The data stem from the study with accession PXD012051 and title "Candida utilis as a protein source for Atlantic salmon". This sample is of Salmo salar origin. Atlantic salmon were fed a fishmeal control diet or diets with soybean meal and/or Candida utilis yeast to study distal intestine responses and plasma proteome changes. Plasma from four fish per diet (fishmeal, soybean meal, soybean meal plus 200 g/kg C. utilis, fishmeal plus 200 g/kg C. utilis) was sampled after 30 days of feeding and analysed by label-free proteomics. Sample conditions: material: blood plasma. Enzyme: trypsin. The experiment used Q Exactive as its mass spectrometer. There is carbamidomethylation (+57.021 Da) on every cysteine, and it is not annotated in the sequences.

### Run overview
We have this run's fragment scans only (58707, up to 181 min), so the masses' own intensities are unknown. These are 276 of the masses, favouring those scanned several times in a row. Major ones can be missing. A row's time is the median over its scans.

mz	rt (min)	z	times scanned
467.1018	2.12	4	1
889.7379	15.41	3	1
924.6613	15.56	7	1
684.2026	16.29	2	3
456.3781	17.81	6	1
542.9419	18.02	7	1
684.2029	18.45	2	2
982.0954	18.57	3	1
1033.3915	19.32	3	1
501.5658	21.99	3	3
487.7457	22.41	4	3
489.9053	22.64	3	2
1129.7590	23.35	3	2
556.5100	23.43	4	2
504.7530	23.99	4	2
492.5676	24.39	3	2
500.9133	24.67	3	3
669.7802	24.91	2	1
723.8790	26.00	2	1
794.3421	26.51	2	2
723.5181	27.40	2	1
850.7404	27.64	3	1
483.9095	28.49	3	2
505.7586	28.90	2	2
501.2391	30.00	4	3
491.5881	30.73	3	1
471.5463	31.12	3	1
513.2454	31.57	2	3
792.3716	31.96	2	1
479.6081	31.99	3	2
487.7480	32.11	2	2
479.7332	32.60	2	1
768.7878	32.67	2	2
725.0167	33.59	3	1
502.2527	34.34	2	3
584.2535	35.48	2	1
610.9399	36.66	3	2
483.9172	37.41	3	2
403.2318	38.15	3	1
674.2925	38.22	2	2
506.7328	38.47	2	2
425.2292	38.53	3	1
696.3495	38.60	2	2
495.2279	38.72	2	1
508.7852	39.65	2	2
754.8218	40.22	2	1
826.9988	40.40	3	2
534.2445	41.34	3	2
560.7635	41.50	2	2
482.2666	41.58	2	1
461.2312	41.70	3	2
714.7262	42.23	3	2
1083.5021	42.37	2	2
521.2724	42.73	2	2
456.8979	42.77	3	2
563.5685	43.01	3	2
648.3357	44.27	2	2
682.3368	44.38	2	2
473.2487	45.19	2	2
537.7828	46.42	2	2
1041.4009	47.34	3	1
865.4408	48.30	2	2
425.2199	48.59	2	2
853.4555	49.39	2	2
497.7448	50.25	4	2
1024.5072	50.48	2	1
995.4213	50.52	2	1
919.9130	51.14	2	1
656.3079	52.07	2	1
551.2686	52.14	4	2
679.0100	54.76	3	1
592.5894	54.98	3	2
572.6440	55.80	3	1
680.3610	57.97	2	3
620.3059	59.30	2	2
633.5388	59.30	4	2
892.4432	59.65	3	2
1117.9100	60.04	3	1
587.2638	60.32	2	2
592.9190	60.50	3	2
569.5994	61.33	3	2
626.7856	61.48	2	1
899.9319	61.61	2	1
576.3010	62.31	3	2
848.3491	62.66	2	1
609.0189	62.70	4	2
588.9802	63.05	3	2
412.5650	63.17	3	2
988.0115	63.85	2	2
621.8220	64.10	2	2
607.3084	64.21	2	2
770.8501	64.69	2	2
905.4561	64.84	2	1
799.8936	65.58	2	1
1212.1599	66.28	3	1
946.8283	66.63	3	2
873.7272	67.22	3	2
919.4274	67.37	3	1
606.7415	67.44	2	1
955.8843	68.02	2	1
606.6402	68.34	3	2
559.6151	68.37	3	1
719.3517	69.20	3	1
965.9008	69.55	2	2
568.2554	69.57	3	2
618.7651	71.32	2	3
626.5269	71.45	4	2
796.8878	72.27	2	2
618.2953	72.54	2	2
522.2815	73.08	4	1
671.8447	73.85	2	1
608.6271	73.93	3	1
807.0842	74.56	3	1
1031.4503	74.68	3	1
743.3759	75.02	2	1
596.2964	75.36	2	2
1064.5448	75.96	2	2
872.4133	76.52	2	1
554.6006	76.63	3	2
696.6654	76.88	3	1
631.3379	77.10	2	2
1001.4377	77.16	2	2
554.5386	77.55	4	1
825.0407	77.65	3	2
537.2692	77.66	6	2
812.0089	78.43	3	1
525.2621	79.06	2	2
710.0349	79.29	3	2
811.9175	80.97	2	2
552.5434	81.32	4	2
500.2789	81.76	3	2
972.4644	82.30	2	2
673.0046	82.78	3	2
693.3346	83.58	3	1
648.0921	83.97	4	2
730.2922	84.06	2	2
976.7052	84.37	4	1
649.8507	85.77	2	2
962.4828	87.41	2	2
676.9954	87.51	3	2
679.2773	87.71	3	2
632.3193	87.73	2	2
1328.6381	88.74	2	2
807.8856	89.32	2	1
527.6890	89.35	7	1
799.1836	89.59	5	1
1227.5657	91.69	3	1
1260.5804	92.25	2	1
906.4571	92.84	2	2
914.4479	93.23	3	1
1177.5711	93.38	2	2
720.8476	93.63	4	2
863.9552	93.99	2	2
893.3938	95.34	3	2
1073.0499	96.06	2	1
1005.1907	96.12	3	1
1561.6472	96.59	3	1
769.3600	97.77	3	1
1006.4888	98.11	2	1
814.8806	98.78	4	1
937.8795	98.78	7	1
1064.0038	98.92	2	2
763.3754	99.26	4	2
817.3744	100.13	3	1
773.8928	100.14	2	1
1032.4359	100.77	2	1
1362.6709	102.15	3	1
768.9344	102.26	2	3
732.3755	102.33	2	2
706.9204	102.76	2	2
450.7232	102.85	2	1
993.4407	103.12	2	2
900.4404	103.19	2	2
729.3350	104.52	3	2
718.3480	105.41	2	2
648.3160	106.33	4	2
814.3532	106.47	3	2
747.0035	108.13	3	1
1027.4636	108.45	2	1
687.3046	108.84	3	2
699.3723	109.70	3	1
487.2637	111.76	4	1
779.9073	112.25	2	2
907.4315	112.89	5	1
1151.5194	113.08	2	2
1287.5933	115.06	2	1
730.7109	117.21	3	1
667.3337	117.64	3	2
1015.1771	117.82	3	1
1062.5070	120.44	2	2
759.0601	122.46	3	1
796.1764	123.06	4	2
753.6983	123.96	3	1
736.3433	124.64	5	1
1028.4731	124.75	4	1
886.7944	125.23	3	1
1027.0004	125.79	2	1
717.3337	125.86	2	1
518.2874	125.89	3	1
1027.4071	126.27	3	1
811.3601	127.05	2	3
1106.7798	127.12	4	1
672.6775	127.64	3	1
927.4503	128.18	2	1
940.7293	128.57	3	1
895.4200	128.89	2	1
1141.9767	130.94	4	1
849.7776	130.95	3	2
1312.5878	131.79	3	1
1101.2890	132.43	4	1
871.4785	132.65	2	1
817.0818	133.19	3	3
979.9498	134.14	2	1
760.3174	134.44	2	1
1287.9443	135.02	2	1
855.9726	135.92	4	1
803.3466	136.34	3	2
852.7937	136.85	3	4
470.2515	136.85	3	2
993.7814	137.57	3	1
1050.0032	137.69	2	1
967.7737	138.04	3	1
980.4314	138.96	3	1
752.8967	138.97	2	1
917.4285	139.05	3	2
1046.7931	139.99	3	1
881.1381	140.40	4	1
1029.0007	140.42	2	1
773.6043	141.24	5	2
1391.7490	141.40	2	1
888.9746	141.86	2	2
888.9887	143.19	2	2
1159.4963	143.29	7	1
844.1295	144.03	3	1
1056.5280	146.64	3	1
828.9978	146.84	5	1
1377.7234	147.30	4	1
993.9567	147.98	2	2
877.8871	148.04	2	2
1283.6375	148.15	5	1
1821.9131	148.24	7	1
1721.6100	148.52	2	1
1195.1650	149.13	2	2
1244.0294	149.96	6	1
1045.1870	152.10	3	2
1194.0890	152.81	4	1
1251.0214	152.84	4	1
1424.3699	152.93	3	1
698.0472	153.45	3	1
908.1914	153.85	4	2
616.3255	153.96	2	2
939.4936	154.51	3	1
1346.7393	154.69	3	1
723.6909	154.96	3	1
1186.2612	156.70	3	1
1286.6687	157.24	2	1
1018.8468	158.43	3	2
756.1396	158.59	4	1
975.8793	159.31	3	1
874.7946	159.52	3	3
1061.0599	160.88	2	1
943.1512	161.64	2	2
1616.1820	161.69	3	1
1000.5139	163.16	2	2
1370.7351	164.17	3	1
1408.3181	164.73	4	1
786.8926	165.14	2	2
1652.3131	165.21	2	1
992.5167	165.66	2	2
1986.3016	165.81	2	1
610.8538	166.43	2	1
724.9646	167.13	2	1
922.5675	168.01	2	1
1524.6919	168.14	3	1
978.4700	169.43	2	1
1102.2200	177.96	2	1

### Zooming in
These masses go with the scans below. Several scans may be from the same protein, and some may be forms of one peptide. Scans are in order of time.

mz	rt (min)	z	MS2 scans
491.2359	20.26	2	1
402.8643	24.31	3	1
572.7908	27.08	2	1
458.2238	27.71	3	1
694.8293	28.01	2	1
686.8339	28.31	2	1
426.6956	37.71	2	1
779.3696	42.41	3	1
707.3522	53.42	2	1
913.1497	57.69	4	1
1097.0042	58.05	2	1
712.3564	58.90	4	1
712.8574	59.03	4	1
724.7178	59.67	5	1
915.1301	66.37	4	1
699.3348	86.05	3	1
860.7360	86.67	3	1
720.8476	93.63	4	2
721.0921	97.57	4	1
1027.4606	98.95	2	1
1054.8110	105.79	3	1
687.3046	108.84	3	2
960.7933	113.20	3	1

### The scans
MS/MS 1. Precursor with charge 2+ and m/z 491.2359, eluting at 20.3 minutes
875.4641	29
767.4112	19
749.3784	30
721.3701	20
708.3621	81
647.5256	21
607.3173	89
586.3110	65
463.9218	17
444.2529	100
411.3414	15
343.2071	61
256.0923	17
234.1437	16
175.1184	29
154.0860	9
Fragment annotation: 175.12 [y1], 256.09 [b3-H2O], 343.21 [y3], 444.25 [y4], 607.32 [y5], 708.36 [y6]
Match: GSETYTPAR, probability 0.99
Protein: Fibrinogen beta chain (LOC106578170, A0A1S3NAJ7)

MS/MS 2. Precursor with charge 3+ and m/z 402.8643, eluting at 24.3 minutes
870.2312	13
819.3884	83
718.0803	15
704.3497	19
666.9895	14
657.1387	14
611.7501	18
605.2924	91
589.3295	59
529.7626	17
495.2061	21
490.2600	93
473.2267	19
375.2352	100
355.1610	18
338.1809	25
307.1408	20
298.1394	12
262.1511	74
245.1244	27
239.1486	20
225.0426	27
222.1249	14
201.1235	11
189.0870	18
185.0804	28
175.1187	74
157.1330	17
Fragment annotation: 175.12 [y1], 201.12 [internal LS], 245.12 [y2-NH3], 262.15 [y2], 375.24 [y3], 473.23 [b8²⁺], 490.26 [y4], 529.76 [y9-NH3²⁺], 605.29 [y5], 704.35 [y6], 819.39 [y7]
Match: MQKDVDDLSR, probability 0.99
Protein: Fibrinogen beta chain (LOC106578170, A0A1S3NAJ7)

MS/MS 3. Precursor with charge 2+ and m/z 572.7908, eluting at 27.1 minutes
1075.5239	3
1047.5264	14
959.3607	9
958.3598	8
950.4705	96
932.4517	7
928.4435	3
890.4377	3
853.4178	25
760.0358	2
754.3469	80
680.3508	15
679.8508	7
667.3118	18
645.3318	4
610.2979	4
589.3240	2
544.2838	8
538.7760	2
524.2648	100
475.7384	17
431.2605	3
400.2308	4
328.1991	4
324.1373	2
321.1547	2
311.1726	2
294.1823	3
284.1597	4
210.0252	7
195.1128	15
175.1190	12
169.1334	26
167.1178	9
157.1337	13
Fragment annotation: 167.12 [a2], 175.12 [y1], 195.11 [b2], 284.16 [internal PVS], 294.18 [internal PPV], 321.15 [y2-NH3], 475.74 [y9²⁺], 524.26 [y10²⁺], 610.30 [y5], 667.31 [y6], 754.35 [y7], 853.42 [y8], 932.45 [y9-H2O], 950.47 [y9], 1047.53 [y10]
Match: PPPVSGGSQYR, probability 0.99
Protein: Fibrinogen beta chain (LOC106578170, A0A1S3NAJ7)

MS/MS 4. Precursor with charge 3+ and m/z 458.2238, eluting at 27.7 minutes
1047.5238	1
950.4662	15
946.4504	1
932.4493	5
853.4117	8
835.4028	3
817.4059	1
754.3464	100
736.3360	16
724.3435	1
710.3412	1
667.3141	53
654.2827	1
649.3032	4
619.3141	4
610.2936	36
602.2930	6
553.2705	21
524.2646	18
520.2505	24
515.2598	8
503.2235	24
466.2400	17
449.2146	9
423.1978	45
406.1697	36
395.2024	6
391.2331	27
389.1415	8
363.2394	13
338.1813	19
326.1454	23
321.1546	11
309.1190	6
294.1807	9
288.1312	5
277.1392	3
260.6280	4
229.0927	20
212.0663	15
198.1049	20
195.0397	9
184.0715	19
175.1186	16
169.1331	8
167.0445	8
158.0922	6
Relative to scan 3, this peptide measures about 228.08 Da heavier. The peaks in common include scan 3's y1, y5, y6, y7, y8, y9, y10 and y10²⁺. Moved by the same mass: scan 3's b2 to 423.20 (b4 here).
Fragment annotation: 158.09 [y1-NH3], 175.12 [y1], 212.07 [b2-NH3], 229.09 [b2], 277.14 [y4²⁺], 294.18 [internal PPV], 309.12 [b3-NH3], 321.15 [y2-NH3], 326.15 [b3], 338.18 [y2], 391.23 [internal PPPV], 395.20 [a4], 406.17 [b4-NH3], 423.20 [b4], 449.21 [y3-NH3], 466.24 [y3], 503.22 [b5-NH3], 515.26 [y10-H2O²⁺], 520.25 [b5], 524.26 [y10²⁺], 553.27 [y4], 602.29 [b6-NH3], 610.29 [y5], 619.31 [b6], 649.30 [y6-H2O], 667.31 [y6], 736.34 [y7-H2O], 754.35 [y7], 835.40 [y8-H2O], 853.41 [y8], 932.45 [y9-H2O], 950.47 [y9], 1047.52 [y10]
Match: NNPPPVSGGSQYR, probability 0.99
Protein: Fibrinogen beta chain (LOC106578170, A0A1S3NAJ7)

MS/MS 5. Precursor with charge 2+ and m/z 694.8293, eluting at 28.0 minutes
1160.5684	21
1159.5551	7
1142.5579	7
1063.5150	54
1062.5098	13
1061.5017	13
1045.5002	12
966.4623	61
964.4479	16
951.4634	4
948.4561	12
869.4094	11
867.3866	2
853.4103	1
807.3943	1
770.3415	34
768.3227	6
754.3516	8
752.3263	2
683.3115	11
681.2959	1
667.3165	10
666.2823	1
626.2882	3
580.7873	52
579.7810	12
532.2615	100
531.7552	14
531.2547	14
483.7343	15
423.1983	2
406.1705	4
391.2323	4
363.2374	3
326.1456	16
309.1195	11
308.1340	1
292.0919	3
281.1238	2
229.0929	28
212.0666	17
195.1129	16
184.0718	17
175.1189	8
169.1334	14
Fragment annotation: nothing assigned
Match: unassigned

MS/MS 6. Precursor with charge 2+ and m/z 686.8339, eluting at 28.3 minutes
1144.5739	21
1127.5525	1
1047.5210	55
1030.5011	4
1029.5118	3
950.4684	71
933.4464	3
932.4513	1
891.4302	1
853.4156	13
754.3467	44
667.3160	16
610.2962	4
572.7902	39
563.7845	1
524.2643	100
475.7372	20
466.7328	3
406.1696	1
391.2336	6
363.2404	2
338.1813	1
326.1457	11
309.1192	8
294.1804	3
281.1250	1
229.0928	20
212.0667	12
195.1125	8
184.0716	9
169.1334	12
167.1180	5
Same neutral mass as scan 4, in a different charge state. Shared peaks include that scan's y2, y5, y6, y7, y8, y9, y10 and y10²⁺.
Fragment annotation: 167.12 [internal PP-CO], 195.11 [internal PP], 212.07 [b2-NH3], 229.09 [b2], 294.18 [internal PPV], 309.12 [b3-NH3], 326.15 [b3], 338.18 [y2], 391.23 [internal PPPV], 406.17 [b4-NH3], 466.73 [y9-H2O²⁺], 475.74 [y9²⁺], 524.26 [y10²⁺], 563.78 [y11-H2O²⁺], 572.79 [y11²⁺], 610.30 [y5], 667.32 [y6], 754.35 [y7], 853.42 [y8], 932.45 [y9-H2O], 933.45 [y9-NH3], 950.47 [y9], 1029.51 [y10-H2O], 1030.50 [y10-NH3], 1047.52 [y10], 1127.55 [y11-NH3], 1144.57 [y11]
Match: NNPPPVSGGSQYR, probability 0.99
Protein: Fibrinogen beta chain (LOC106578170, A0A1S3NAJ7)

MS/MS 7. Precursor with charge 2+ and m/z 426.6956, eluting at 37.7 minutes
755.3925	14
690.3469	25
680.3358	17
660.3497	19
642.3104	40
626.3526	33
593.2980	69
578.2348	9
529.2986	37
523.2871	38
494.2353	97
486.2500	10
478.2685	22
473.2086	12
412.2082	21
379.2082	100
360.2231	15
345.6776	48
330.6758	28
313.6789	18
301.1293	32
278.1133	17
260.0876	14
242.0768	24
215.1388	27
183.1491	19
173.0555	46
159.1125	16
Fragment annotation: 173.06 [b2], 242.08 [b3-H2O], 260.09 [b3], 379.21 [y3], 494.24 [y4], 593.30 [y5], 680.34 [y6]
Match: DGSVDFGR, probability 0.99
Protein: Fibrinogen beta chain (LOC106578170, A0A1S3NAJ7)

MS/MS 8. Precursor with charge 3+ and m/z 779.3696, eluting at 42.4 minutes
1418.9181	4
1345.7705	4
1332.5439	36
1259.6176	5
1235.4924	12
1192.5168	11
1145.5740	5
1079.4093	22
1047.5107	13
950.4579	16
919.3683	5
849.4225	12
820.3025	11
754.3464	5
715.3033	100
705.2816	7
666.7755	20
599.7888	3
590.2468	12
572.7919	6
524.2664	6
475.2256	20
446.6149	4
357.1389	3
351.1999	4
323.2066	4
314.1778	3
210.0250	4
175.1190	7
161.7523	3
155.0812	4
Fragment annotation: 175.12 [y1], 357.14 [b4-H2O], 524.27 [y10²⁺], 572.79 [y11²⁺], 754.35 [y7], 849.42 [y16²⁺], 950.46 [y9], 1047.51 [y10], 1192.52 [b11]
Match: GSETYTPARN[Deamidated]NPPPVSGGSQYR, probability 0.45; alternatively GSETYTPARNN[Deamidated]PPPVSGGSQYR, probability 0.35; alternatively GSETYTPAR[Deamidated]NNPPPVSGGSQYR, probability 0.05
Same sequence; the site is what is uncertain.
Protein: Fibrinogen beta chain (LOC106578170, A0A1S3NAJ7)

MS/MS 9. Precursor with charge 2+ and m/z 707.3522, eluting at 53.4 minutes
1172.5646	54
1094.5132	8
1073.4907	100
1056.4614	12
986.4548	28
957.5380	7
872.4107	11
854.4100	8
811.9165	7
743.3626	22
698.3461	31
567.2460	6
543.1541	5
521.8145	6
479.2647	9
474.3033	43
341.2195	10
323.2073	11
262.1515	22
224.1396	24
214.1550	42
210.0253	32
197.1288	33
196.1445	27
Fragment annotation: 214.16 [a2], 224.14 [b2-H2O], 262.15 [y2], 323.21 [b3-H2O], 341.22 [b3], 474.30 [y4], 698.35 [parent-H2O²⁺], 743.36 [y7], 854.41 [y8-H2O], 872.41 [y8], 986.45 [y9], 1056.46 [y10-NH3], 1073.49 [y10], 1172.56 [y11]
Match: QLVSNEN[Ammonia-loss]GDLVSR, probability 0.70
Protein: a variant or close relative of Fibrinogen beta chain (LOC106578170, A0A1S3NAJ7), if the peptide is right

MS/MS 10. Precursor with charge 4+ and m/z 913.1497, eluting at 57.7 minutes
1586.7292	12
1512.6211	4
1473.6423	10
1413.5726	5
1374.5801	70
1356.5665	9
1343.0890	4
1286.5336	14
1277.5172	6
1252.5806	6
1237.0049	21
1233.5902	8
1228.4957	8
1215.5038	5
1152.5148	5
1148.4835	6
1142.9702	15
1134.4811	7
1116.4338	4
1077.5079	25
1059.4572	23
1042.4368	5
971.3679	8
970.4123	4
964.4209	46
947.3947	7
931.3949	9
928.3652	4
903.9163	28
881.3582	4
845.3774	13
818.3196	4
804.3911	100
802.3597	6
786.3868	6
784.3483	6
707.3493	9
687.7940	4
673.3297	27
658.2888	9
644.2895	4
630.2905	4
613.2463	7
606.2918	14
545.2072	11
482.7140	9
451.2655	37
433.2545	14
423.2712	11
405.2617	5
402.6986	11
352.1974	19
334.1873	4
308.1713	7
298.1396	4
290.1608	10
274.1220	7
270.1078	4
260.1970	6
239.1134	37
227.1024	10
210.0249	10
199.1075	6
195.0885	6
Fragment annotation: 199.11 [internal PT], 227.10 [internal PE], 239.11 [internal TH], 260.20 [y2], 270.11 [b3-H2O], 274.12 [internal LC], 298.14 [internal PEA], 402.70 [y7²⁺], 482.71 [y8²⁺], 606.29 [y5], 658.29 [internal PTGCEL], 707.35 [y6], 784.35 [b7-H2O], 786.39 [y7-H2O], 802.36 [b7], 804.39 [y7], 931.39 [b8], 947.39 [y8-NH3], 964.42 [y8], 970.41 [b18²⁺], 1042.44 [b9-NH3], 1059.46 [b9], 1077.51 [y9], 1142.97 [b21²⁺], 1228.50 [b23-NH3²⁺], 1233.59 [y11], 1237.00 [b23²⁺], 1277.52 [b24-H2O²⁺], 1286.53 [b24²⁺], 1343.09 [b25²⁺]
Match: GTEQEKEEQPEAGGCTHASEQ[Deamidated]MGVLCPTGCELK isolated at M+1, probability 0.85; alternatively GTEQEKEEQPEAGGCTHASEQMGVLCPTGCELK isolated at M+2, probability 0.05
The extra dalton could be deamidation or an isotope peak.
Protein: a variant or close relative of Fibrinogen beta chain (LOC106578170, A0A1S3NAJ7)

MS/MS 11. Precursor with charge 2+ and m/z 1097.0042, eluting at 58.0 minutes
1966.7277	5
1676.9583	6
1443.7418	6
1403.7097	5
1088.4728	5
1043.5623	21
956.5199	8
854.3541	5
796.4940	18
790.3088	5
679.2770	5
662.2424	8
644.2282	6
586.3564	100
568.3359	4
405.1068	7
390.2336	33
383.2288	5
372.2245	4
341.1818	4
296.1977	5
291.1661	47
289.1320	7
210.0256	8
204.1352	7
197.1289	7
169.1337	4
Fragment annotation: 169.13 [internal PV-CO], 197.13 [internal PV], 204.14 [y2], 289.13 [internal CK], 291.17 [y3], 296.20 [internal PVV], 372.22 [y4-H2O], 383.23 [internal PVVS], 390.23 [y4], 405.11 [b3], 568.34 [y6-H2O], 586.36 [y6], 644.23 [b5-H2O], 662.24 [b5], 790.31 [b6], 796.49 [y8], 956.52 [y9], 1043.56 [y10], 1088.47 [parent-NH3²⁺], 1403.71 [y13]
Match: DECKEQCTVSCPIPVVSGK, probability 0.99
Protein: a variant or close relative of Fibrinogen beta chain (LOC106578170, A0A1S3NAJ7)

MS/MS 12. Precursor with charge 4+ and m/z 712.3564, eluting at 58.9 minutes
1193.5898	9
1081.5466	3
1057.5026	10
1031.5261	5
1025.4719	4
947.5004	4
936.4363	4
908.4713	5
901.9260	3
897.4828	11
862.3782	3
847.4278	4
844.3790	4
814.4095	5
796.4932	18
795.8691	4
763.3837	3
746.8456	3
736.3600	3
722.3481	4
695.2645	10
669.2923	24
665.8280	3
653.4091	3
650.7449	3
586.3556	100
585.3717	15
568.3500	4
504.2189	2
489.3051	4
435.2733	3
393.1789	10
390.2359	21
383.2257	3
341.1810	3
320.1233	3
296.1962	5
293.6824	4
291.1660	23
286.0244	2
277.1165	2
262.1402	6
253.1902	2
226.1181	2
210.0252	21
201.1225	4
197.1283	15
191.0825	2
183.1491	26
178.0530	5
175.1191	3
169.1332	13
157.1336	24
Fragment annotation: 157.13 [a2], 169.13 [internal PV-CO], 197.13 [internal PV], 201.12 [internal TV], 291.17 [y3], 293.68 [y6²⁺], 296.20 [internal PVV], 390.24 [y4], 489.31 [y5], 568.35 [y6-H2O], 586.36 [y6], 653.41 [b6], 796.49 [y8], 897.48 [b8], 901.93 [b15²⁺], 936.44 [b16-H2O²⁺], 1025.47 [b17²⁺], 1057.50 [b9]
Match: AILAQRDECKEQCTVSCPIPVVSGK isolated at M+1, probability 0.90
Protein: a variant or close relative of Fibrinogen beta chain (LOC106578170, A0A1S3NAJ7)

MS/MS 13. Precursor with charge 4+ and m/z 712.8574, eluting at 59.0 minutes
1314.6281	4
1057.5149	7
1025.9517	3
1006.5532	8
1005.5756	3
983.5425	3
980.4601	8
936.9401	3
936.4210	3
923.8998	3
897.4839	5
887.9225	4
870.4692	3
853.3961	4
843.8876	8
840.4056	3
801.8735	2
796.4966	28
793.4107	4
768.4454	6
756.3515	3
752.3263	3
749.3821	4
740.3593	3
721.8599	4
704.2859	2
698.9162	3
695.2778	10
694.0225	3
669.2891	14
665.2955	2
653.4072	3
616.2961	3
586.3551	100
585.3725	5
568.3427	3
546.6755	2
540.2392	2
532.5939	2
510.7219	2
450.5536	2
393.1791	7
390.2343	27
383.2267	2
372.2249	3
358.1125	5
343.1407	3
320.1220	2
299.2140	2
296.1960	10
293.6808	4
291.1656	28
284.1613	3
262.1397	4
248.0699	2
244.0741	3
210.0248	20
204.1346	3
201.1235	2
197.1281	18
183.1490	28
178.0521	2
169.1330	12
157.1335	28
Fragment annotation: 157.13 [a2], 169.13 [internal PV-CO], 197.13 [internal PV], 201.12 [internal TV], 204.13 [y2], 248.07 [internal SC], 291.17 [y3], 293.68 [y6²⁺], 296.20 [internal PVV], 372.22 [y4-H2O], 383.23 [internal PVVS], 390.23 [y4], 568.34 [y6-H2O], 586.36 [y6], 653.41 [b6], 721.86 [b12²⁺], 768.45 [b7], 796.50 [y8], 801.87 [b13²⁺], 843.89 [b14-NH3²⁺], 897.48 [b8], 936.94 [b16-NH3²⁺], 1057.51 [b9], 1314.63 [b11]
Match: AILAQRDECKEQCTVSCPIPVVSGK isolated at M+3, probability 0.99
Protein: a variant or close relative of Fibrinogen beta chain (LOC106578170, A0A1S3NAJ7)

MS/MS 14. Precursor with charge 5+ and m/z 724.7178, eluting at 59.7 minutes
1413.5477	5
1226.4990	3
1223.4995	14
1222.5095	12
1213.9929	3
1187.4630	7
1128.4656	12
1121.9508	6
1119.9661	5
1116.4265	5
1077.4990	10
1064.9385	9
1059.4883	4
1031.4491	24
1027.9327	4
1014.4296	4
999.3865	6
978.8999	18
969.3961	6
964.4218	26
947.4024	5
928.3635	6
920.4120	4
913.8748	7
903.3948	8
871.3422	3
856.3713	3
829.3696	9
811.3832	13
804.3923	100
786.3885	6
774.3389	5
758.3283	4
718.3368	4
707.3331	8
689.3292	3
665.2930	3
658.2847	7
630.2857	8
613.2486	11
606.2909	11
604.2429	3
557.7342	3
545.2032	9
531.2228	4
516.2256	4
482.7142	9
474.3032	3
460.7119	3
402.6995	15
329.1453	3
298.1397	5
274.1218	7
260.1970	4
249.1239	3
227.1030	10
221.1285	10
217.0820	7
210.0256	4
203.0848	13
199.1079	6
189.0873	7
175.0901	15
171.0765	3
Fragment annotation: 175.09 [a2], 189.09 [internal SE-CO], 199.11 [internal PT], 203.08 [b2], 217.08 [internal SE], 227.10 [internal PE], 260.20 [y2], 274.12 [b3], 298.14 [internal PEA], 329.15 [internal AQE], 402.70 [y7²⁺], 482.71 [y8²⁺], 516.23 [b9²⁺], 531.22 [b5], 545.20 [internal PTGCE], 606.29 [y5], 658.28 [internal PTGCEL], 689.33 [y6-H2O], 707.33 [y6], 774.34 [b7], 786.39 [y7-H2O], 804.39 [y7], 903.39 [b8], 947.40 [y8-NH3], 964.42 [y8], 1031.45 [b9], 1059.49 [y9-H2O], 1077.50 [y9], 1128.47 [b21²⁺], 1213.99 [b23-NH3²⁺], 1222.51 [b23²⁺]
Match: AMAQEKDEQPEAGGCTHASEQMGVLCPTGCELK, probability 0.90
Protein: Fibrinogen beta chain (LOC106578170, A0A1S3NAJ7)

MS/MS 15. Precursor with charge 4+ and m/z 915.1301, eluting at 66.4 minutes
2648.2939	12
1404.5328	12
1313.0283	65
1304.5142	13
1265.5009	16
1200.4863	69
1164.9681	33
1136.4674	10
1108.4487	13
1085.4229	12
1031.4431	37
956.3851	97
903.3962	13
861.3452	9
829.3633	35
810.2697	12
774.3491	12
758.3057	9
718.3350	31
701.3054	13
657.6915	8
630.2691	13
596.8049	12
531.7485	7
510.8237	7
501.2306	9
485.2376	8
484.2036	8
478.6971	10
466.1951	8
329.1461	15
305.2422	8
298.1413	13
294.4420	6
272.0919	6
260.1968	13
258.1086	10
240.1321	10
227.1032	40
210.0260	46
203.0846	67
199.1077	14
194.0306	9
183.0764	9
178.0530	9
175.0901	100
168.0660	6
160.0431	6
Fragment annotation: 175.09 [a2], 203.08 [b2], 258.11 [internal EAG], 260.20 [y2], 298.14 [internal PEA], 329.15 [internal AQE], 484.20 [internal EQPE], 501.23 [internal QEKD], 758.31 [y20³⁺], 774.35 [b7], 903.40 [b8], 956.39 [b18²⁺], 1031.44 [b9], 1108.45 [y19²⁺], 1265.50 [y23²⁺]
Match: AMAQEKDEQPEAGGCTHASEQMGVLCPTGCELK with a calcium ion in place of two protons (+37.947 Da) (unlocalised), probability 0.40
Protein: Fibrinogen beta chain (LOC106578170, A0A1S3NAJ7), if the peptide is right

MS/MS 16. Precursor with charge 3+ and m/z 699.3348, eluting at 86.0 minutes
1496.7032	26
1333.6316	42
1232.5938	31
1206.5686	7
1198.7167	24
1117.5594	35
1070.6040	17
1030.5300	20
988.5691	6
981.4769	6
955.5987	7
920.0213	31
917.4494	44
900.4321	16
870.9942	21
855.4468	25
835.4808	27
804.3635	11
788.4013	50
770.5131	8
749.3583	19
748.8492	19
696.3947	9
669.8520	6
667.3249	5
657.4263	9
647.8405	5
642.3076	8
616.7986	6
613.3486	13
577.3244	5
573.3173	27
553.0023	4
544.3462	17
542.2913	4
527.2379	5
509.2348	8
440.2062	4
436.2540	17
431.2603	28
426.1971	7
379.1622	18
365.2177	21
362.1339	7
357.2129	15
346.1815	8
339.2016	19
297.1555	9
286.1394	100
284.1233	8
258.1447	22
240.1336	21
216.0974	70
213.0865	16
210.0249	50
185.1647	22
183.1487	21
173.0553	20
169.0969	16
Fragment annotation: 173.06 [b2], 216.10 [internal SQ], 258.14 [a3], 286.14 [b3], 365.22 [y3], 379.16 [internal SQY], 436.25 [y4], 573.32 [y5], 616.80 [y11²⁺], 667.32 [y12²⁺], 748.85 [y13²⁺], 788.40 [y7], 804.36 [y14-NH3²⁺], 900.43 [y8-NH3], 917.45 [y8], 1030.53 [y9], 1117.56 [y10], 1232.59 [y11], 1333.63 [y12], 1496.70 [y13]
Match: GDLVSQYTDSLESQHAFAK, probability 0.99
Protein: Fibrinogen beta chain (LOC106578170, A0A1S3NAJ7)

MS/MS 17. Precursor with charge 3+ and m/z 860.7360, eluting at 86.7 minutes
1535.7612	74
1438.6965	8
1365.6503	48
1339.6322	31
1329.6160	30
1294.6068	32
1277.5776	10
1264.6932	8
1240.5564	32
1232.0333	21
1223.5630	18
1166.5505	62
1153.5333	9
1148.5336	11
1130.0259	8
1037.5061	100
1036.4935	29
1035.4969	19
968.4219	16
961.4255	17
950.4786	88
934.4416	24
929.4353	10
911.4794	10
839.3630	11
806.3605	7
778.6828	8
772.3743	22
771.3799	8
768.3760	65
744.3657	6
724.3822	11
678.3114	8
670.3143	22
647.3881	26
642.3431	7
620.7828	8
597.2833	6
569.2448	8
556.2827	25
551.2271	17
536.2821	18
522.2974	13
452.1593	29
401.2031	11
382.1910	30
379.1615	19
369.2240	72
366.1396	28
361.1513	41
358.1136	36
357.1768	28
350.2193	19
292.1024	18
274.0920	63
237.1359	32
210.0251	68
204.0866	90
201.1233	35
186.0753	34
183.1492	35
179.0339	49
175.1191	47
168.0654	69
Fragment annotation: 175.12 [y1], 361.15 [internal CTV], 569.24 [b5-H2O], 620.78 [y10²⁺], 670.31 [y11²⁺], 768.38 [y13²⁺], 839.36 [y6], 968.42 [y7], 1037.51 [y18-H2O²⁺], 1153.53 [y9], 1240.56 [b11], 1339.63 [b12], 1438.70 [y12], 1535.76 [y13]
Match: EPCTVSCPIPVVSGKECEDIFR isolated at M+1, probability 0.90
Protein: Fibrinogen beta chain (LOC106578170, A0A1S3NAJ7)

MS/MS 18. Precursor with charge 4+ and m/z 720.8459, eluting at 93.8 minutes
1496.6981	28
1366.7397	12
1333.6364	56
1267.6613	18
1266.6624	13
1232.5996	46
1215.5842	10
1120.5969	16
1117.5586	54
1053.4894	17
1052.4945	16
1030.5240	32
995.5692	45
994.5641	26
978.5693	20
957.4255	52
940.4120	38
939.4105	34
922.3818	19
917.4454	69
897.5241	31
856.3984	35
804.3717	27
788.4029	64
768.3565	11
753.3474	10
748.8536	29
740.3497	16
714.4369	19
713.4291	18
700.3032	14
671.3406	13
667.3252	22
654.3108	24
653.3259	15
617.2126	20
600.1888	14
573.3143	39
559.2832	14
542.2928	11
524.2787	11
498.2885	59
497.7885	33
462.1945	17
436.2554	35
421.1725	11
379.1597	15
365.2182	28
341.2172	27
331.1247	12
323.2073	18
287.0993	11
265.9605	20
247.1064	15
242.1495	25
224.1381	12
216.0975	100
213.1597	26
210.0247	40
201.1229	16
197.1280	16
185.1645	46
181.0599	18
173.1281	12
Compared with scan 16, this peptide measures about 784.37 Da heavier. The peaks in common include that scan's y8, y9, y10, y11, y12, y12²⁺, y13 and y13²⁺. Moved by the same mass: that scan's b2 to 957.43 (b9 here).
Fragment annotation: 185.16 [internal LV-CO], 201.12 [y2-NH3], 213.16 [internal LV], 216.10 [internal SQ], 224.14 [b2-H2O], 242.15 [b2], 287.10 [internal NGD], 323.21 [b3-H2O], 331.12 [internal SNE], 341.22 [b3], 365.22 [y3], 379.16 [internal SQY], 436.26 [y4], 524.28 [b5-H2O], 542.29 [b5], 559.28 [y10²⁺], 573.31 [y5], 653.33 [b6-H2O], 654.31 [b6-NH3], 667.33 [y12²⁺], 671.34 [b6], 748.85 [y13²⁺], 768.36 [b7-NH3], 788.40 [y7], 804.37 [y14-NH3²⁺], 856.40 [y15²⁺], 917.45 [y8], 939.41 [b9-H2O], 940.41 [b9-H2O+i], 957.43 [b9], 1030.52 [y9], 1052.49 [b10-H2O], 1053.49 [b10-NH3], 1117.56 [y10], 1232.60 [y11], 1333.64 [y12], 1496.70 [y13]
Match: QLVSNENGDLVSQYTDSLESQHAFAK, probability 0.99
Protein: Fibrinogen beta chain (LOC106578170, A0A1S3NAJ7)

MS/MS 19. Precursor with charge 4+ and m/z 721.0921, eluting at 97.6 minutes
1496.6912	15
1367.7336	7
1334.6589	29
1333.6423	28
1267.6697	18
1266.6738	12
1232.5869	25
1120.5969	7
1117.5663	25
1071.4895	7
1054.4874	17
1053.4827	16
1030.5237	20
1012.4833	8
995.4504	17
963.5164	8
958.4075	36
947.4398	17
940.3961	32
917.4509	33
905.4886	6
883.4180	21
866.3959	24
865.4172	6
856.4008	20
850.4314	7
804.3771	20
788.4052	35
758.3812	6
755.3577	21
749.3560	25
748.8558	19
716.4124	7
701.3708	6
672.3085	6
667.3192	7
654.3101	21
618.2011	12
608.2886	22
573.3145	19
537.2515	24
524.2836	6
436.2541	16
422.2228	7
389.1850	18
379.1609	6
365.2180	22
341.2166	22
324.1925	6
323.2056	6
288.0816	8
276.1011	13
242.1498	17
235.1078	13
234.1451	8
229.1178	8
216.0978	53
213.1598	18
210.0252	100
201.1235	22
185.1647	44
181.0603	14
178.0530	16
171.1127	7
Compared with scan 18, this peptide measures about 0.98 Da heavier. Recurring here: scan 18's y9, y10, y11, y12, y12²⁺, y13, y13²⁺ and y15²⁺. Moved by the same mass: scan 18's b9 to 958.41.
Fragment annotation: 185.16 [internal LV-CO], 201.12 [y2-NH3], 213.16 [internal LV], 216.10 [internal SQ], 229.12 [internal DL], 242.15 [b2], 288.08 [internal N[Deamidated]GD], 323.21 [b3-H2O], 324.19 [b3-NH3], 341.22 [b3], 365.22 [y3], 379.16 [internal SQY], 436.25 [y4], 524.28 [b5-H2O], 573.31 [y5], 608.29 [y11-NH3²⁺], 654.31 [b6-NH3], 667.32 [y12²⁺], 701.37 [y6], 748.86 [y13²⁺], 749.36 [y13²⁺+i], 788.41 [y7], 804.38 [y14-NH3²⁺], 856.40 [y15²⁺], 917.45 [y8], 940.40 [b9-H2O], 958.41 [b9], 1030.52 [y9], 1053.48 [b10-H2O], 1054.49 [b10-NH3], 1071.49 [b10], 1117.57 [y10], 1232.59 [y11], 1333.64 [y12], 1496.69 [y13]
Match: QLVSNEN[Deamidated]GDLVSQYTDSLESQHAFAK, probability 0.90
Protein: Fibrinogen beta chain (LOC106578170, A0A1S3NAJ7)

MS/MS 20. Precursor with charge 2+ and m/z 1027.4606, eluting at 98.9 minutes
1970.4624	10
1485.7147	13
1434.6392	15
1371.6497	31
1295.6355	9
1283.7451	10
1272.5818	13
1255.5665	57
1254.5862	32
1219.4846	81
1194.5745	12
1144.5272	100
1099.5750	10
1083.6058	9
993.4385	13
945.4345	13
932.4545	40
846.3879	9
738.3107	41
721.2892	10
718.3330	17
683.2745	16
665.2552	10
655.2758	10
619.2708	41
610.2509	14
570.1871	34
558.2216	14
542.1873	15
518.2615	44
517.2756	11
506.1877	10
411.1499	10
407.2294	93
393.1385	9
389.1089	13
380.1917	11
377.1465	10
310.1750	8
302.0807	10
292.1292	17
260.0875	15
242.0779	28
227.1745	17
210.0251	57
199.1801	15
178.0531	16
Fragment annotation: 242.08 [b3-H2O], 260.09 [b3], 292.13 [internal YQ], 310.18 [y2], 389.11 [b4-H2O], 407.23 [y3], 506.19 [b5-CH4SO], 517.28 [y4-H2O], 518.26 [y4-NH3], 542.19 [a5], 570.19 [b5], 610.25 [internal PDSFY], 619.27 [b6-CH4SO], 655.28 [a6], 665.26 [b6-H2O], 683.27 [b6], 738.31 [internal PDSFYQ], 932.45 [y7], 1144.53 [y9], 1254.59 [y10-H2O], 1255.57 [y10-NH3], 1272.58 [y10], 1371.65 [y11]
Match: DSGM[Oxidation]YLVQPDSFYQPYK, probability 0.99
Protein: Fibrinogen beta chain (LOC106578170, A0A1S3NAJ7)

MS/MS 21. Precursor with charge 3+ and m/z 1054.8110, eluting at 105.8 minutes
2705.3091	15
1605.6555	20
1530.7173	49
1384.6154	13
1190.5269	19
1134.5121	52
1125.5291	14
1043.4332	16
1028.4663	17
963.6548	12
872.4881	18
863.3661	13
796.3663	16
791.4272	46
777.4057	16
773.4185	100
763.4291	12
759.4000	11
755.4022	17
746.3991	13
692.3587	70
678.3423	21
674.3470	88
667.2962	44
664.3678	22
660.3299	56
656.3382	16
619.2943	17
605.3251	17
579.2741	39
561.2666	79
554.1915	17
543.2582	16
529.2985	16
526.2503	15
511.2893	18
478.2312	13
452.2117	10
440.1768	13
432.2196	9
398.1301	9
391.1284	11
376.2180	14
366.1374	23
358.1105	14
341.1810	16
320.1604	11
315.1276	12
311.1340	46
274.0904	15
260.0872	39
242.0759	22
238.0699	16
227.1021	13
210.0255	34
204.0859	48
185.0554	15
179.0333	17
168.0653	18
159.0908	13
Fragment annotation: 185.06 [b2-H2O], 242.08 [b3-H2O], 260.09 [b3], 376.22 [y3], 391.13 [b4], 554.19 [b5], 605.33 [y5], 863.37 [y7-NH3], 1028.47 [y16²⁺], 1043.43 [y8], 1134.51 [y18²⁺], 1384.62 [b23-H2O²⁺], 1530.72 [y12]
Match: DSGMYLVQPDSFYQPYKVYCDQTTQK isolated at M+1, probability 0.85
Protein: Fibrinogen beta chain (LOC106578170, A0A1S3NAJ7)

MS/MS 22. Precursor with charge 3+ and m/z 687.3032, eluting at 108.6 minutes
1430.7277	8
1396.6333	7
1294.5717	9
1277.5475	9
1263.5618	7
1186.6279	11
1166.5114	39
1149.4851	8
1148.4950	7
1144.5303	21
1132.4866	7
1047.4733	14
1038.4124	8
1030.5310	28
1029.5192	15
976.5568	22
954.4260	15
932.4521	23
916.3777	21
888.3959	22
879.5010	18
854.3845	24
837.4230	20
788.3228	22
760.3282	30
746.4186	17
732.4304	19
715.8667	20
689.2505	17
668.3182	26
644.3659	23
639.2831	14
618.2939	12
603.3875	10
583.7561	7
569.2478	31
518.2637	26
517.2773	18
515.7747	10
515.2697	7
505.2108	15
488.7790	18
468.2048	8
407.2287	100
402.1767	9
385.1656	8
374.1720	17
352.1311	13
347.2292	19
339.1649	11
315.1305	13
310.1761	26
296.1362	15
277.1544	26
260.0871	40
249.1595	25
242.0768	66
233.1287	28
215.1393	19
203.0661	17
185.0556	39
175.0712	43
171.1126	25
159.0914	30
Fragment annotation: nothing assigned
Match: no reliable match

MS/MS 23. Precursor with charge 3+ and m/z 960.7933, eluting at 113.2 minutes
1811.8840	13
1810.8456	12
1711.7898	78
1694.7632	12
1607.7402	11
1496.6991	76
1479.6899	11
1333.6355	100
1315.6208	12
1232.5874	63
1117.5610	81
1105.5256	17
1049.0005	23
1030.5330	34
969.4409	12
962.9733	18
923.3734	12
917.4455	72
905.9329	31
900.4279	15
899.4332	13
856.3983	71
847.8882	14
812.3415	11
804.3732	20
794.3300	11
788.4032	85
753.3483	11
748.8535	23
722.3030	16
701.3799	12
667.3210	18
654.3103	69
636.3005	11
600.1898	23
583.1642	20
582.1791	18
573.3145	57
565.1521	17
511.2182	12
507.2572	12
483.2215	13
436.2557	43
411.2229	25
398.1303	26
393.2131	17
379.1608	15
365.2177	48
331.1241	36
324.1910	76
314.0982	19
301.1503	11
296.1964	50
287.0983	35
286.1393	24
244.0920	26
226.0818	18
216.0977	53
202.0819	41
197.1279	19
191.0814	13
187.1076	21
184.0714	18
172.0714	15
The same neutral mass as scan 18, in a different charge state, but 19 min later. Shared peaks include that scan's y9, y10, y11, y12, y12²⁺, y13, y13²⁺ and y15²⁺.
Fragment annotation: 172.07 [internal NG], 184.07 [internal SN-H2O], 187.11 [internal VS], 202.08 [internal SN], 216.10 [internal SQ], 226.08 [internal NE-H2O], 244.09 [internal NE], 286.14 [internal GDL], 287.10 [internal NGD], 301.15 [internal VSN], 324.19 [b3-NH3], 331.12 [internal SNE], 365.22 [y3], 379.16 [internal SQY], 411.22 [b4-NH3], 436.26 [y4], 507.26 [y9-NH3²⁺], 573.31 [y5], 654.31 [b6-NH3], 667.32 [y12²⁺], 748.85 [y13²⁺], 788.40 [y7], 804.37 [y14-NH3²⁺], 847.89 [y15-NH3²⁺], 856.40 [y15²⁺], 899.43 [y8-H2O], 900.43 [y8-NH3], 905.93 [y16²⁺], 917.45 [y8], 1030.53 [y9], 1105.53 [y20²⁺], 1117.56 [y10], 1232.59 [y11], 1315.62 [y12-H2O], 1333.64 [y12], 1496.70 [y13], 1607.74 [y14-NH3], 1694.76 [y15-NH3], 1711.79 [y15], 1810.85 [y16]
Match: QLVSNENGDLVSQYTDSLESQHAFAK, probability 0.99
Protein: Fibrinogen beta chain (LOC106578170, A0A1S3NAJ7)

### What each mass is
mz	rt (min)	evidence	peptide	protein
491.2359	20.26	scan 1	GSETYTPAR	Fibrinogen beta chain (A0A1S3NAJ7)
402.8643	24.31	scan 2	MQKDVDDLSR	Fibrinogen beta chain (A0A1S3NAJ7)
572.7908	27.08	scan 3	PPPVSGGSQYR	Fibrinogen beta chain (A0A1S3NAJ7)
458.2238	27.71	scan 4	NNPPPVSGGSQYR	Fibrinogen beta chain (A0A1S3NAJ7)
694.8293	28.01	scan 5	no label	-
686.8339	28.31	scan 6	NNPPPVSGGSQYR	Fibrinogen beta chain (A0A1S3NAJ7)
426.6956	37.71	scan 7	DGSVDFGR	Fibrinogen beta chain (A0A1S3NAJ7)
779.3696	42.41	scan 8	GSETYTPARN[Deamidated]NPPPVSGGSQYR (site uncertain)	Fibrinogen beta chain (A0A1S3NAJ7)
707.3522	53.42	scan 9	QLVSNEN[Ammonia-loss]GDLVSR (uncertain)	a variant or close relative of Fibrinogen beta chain (A0A1S3NAJ7), if the peptide is right
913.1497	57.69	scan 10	GTEQEKEEQPEAGGCTHASEQ[Deamidated]MGVLCPTGCELK isolated at M+1	a variant or close relative of Fibrinogen beta chain (A0A1S3NAJ7)
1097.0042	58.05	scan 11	DECKEQCTVSCPIPVVSGK	a variant or close relative of Fibrinogen beta chain (A0A1S3NAJ7)
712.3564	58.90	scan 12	AILAQRDECKEQCTVSCPIPVVSGK isolated at M+1	a variant or close relative of Fibrinogen beta chain (A0A1S3NAJ7)
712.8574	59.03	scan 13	AILAQRDECKEQCTVSCPIPVVSGK isolated at M+3	a variant or close relative of Fibrinogen beta chain (A0A1S3NAJ7)
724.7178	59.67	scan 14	AMAQEKDEQPEAGGCTHASEQMGVLCPTGCELK	Fibrinogen beta chain (A0A1S3NAJ7)
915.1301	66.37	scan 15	AMAQEKDEQPEAGGCTHASEQMGVLCPTGCELK with a calcium ion in place of two protons (+37.947 Da); the site is not settled (only a guess)	Fibrinogen beta chain (A0A1S3NAJ7), if the peptide is right
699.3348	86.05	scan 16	GDLVSQYTDSLESQHAFAK	Fibrinogen beta chain (A0A1S3NAJ7)
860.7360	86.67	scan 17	EPCTVSCPIPVVSGKECEDIFR isolated at M+1	Fibrinogen beta chain (A0A1S3NAJ7)
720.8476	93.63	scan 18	QLVSNENGDLVSQYTDSLESQHAFAK	Fibrinogen beta chain (A0A1S3NAJ7)
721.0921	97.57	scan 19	QLVSNEN[Deamidated]GDLVSQYTDSLESQHAFAK	Fibrinogen beta chain (A0A1S3NAJ7)
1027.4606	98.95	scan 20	DSGM[Oxidation]YLVQPDSFYQPYK	Fibrinogen beta chain (A0A1S3NAJ7)
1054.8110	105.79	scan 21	DSGMYLVQPDSFYQPYKVYCDQTTQK isolated at M+1	Fibrinogen beta chain (A0A1S3NAJ7)
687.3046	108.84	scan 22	no label	-
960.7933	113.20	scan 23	QLVSNENGDLVSQYTDSLESQHAFAK	Fibrinogen beta chain (A0A1S3NAJ7)

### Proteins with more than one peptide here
- Scans 1, 2, 3, 4, 6, 7, 8, 10, 11, 12, 13, 14, 16, 17, 18, 19, 20, 21 and 23: 15 peptides of Fibrinogen beta chain (LOC106578170, A0A1S3NAJ7) or of its close relatives. Scans 9 and 15 may belong here too.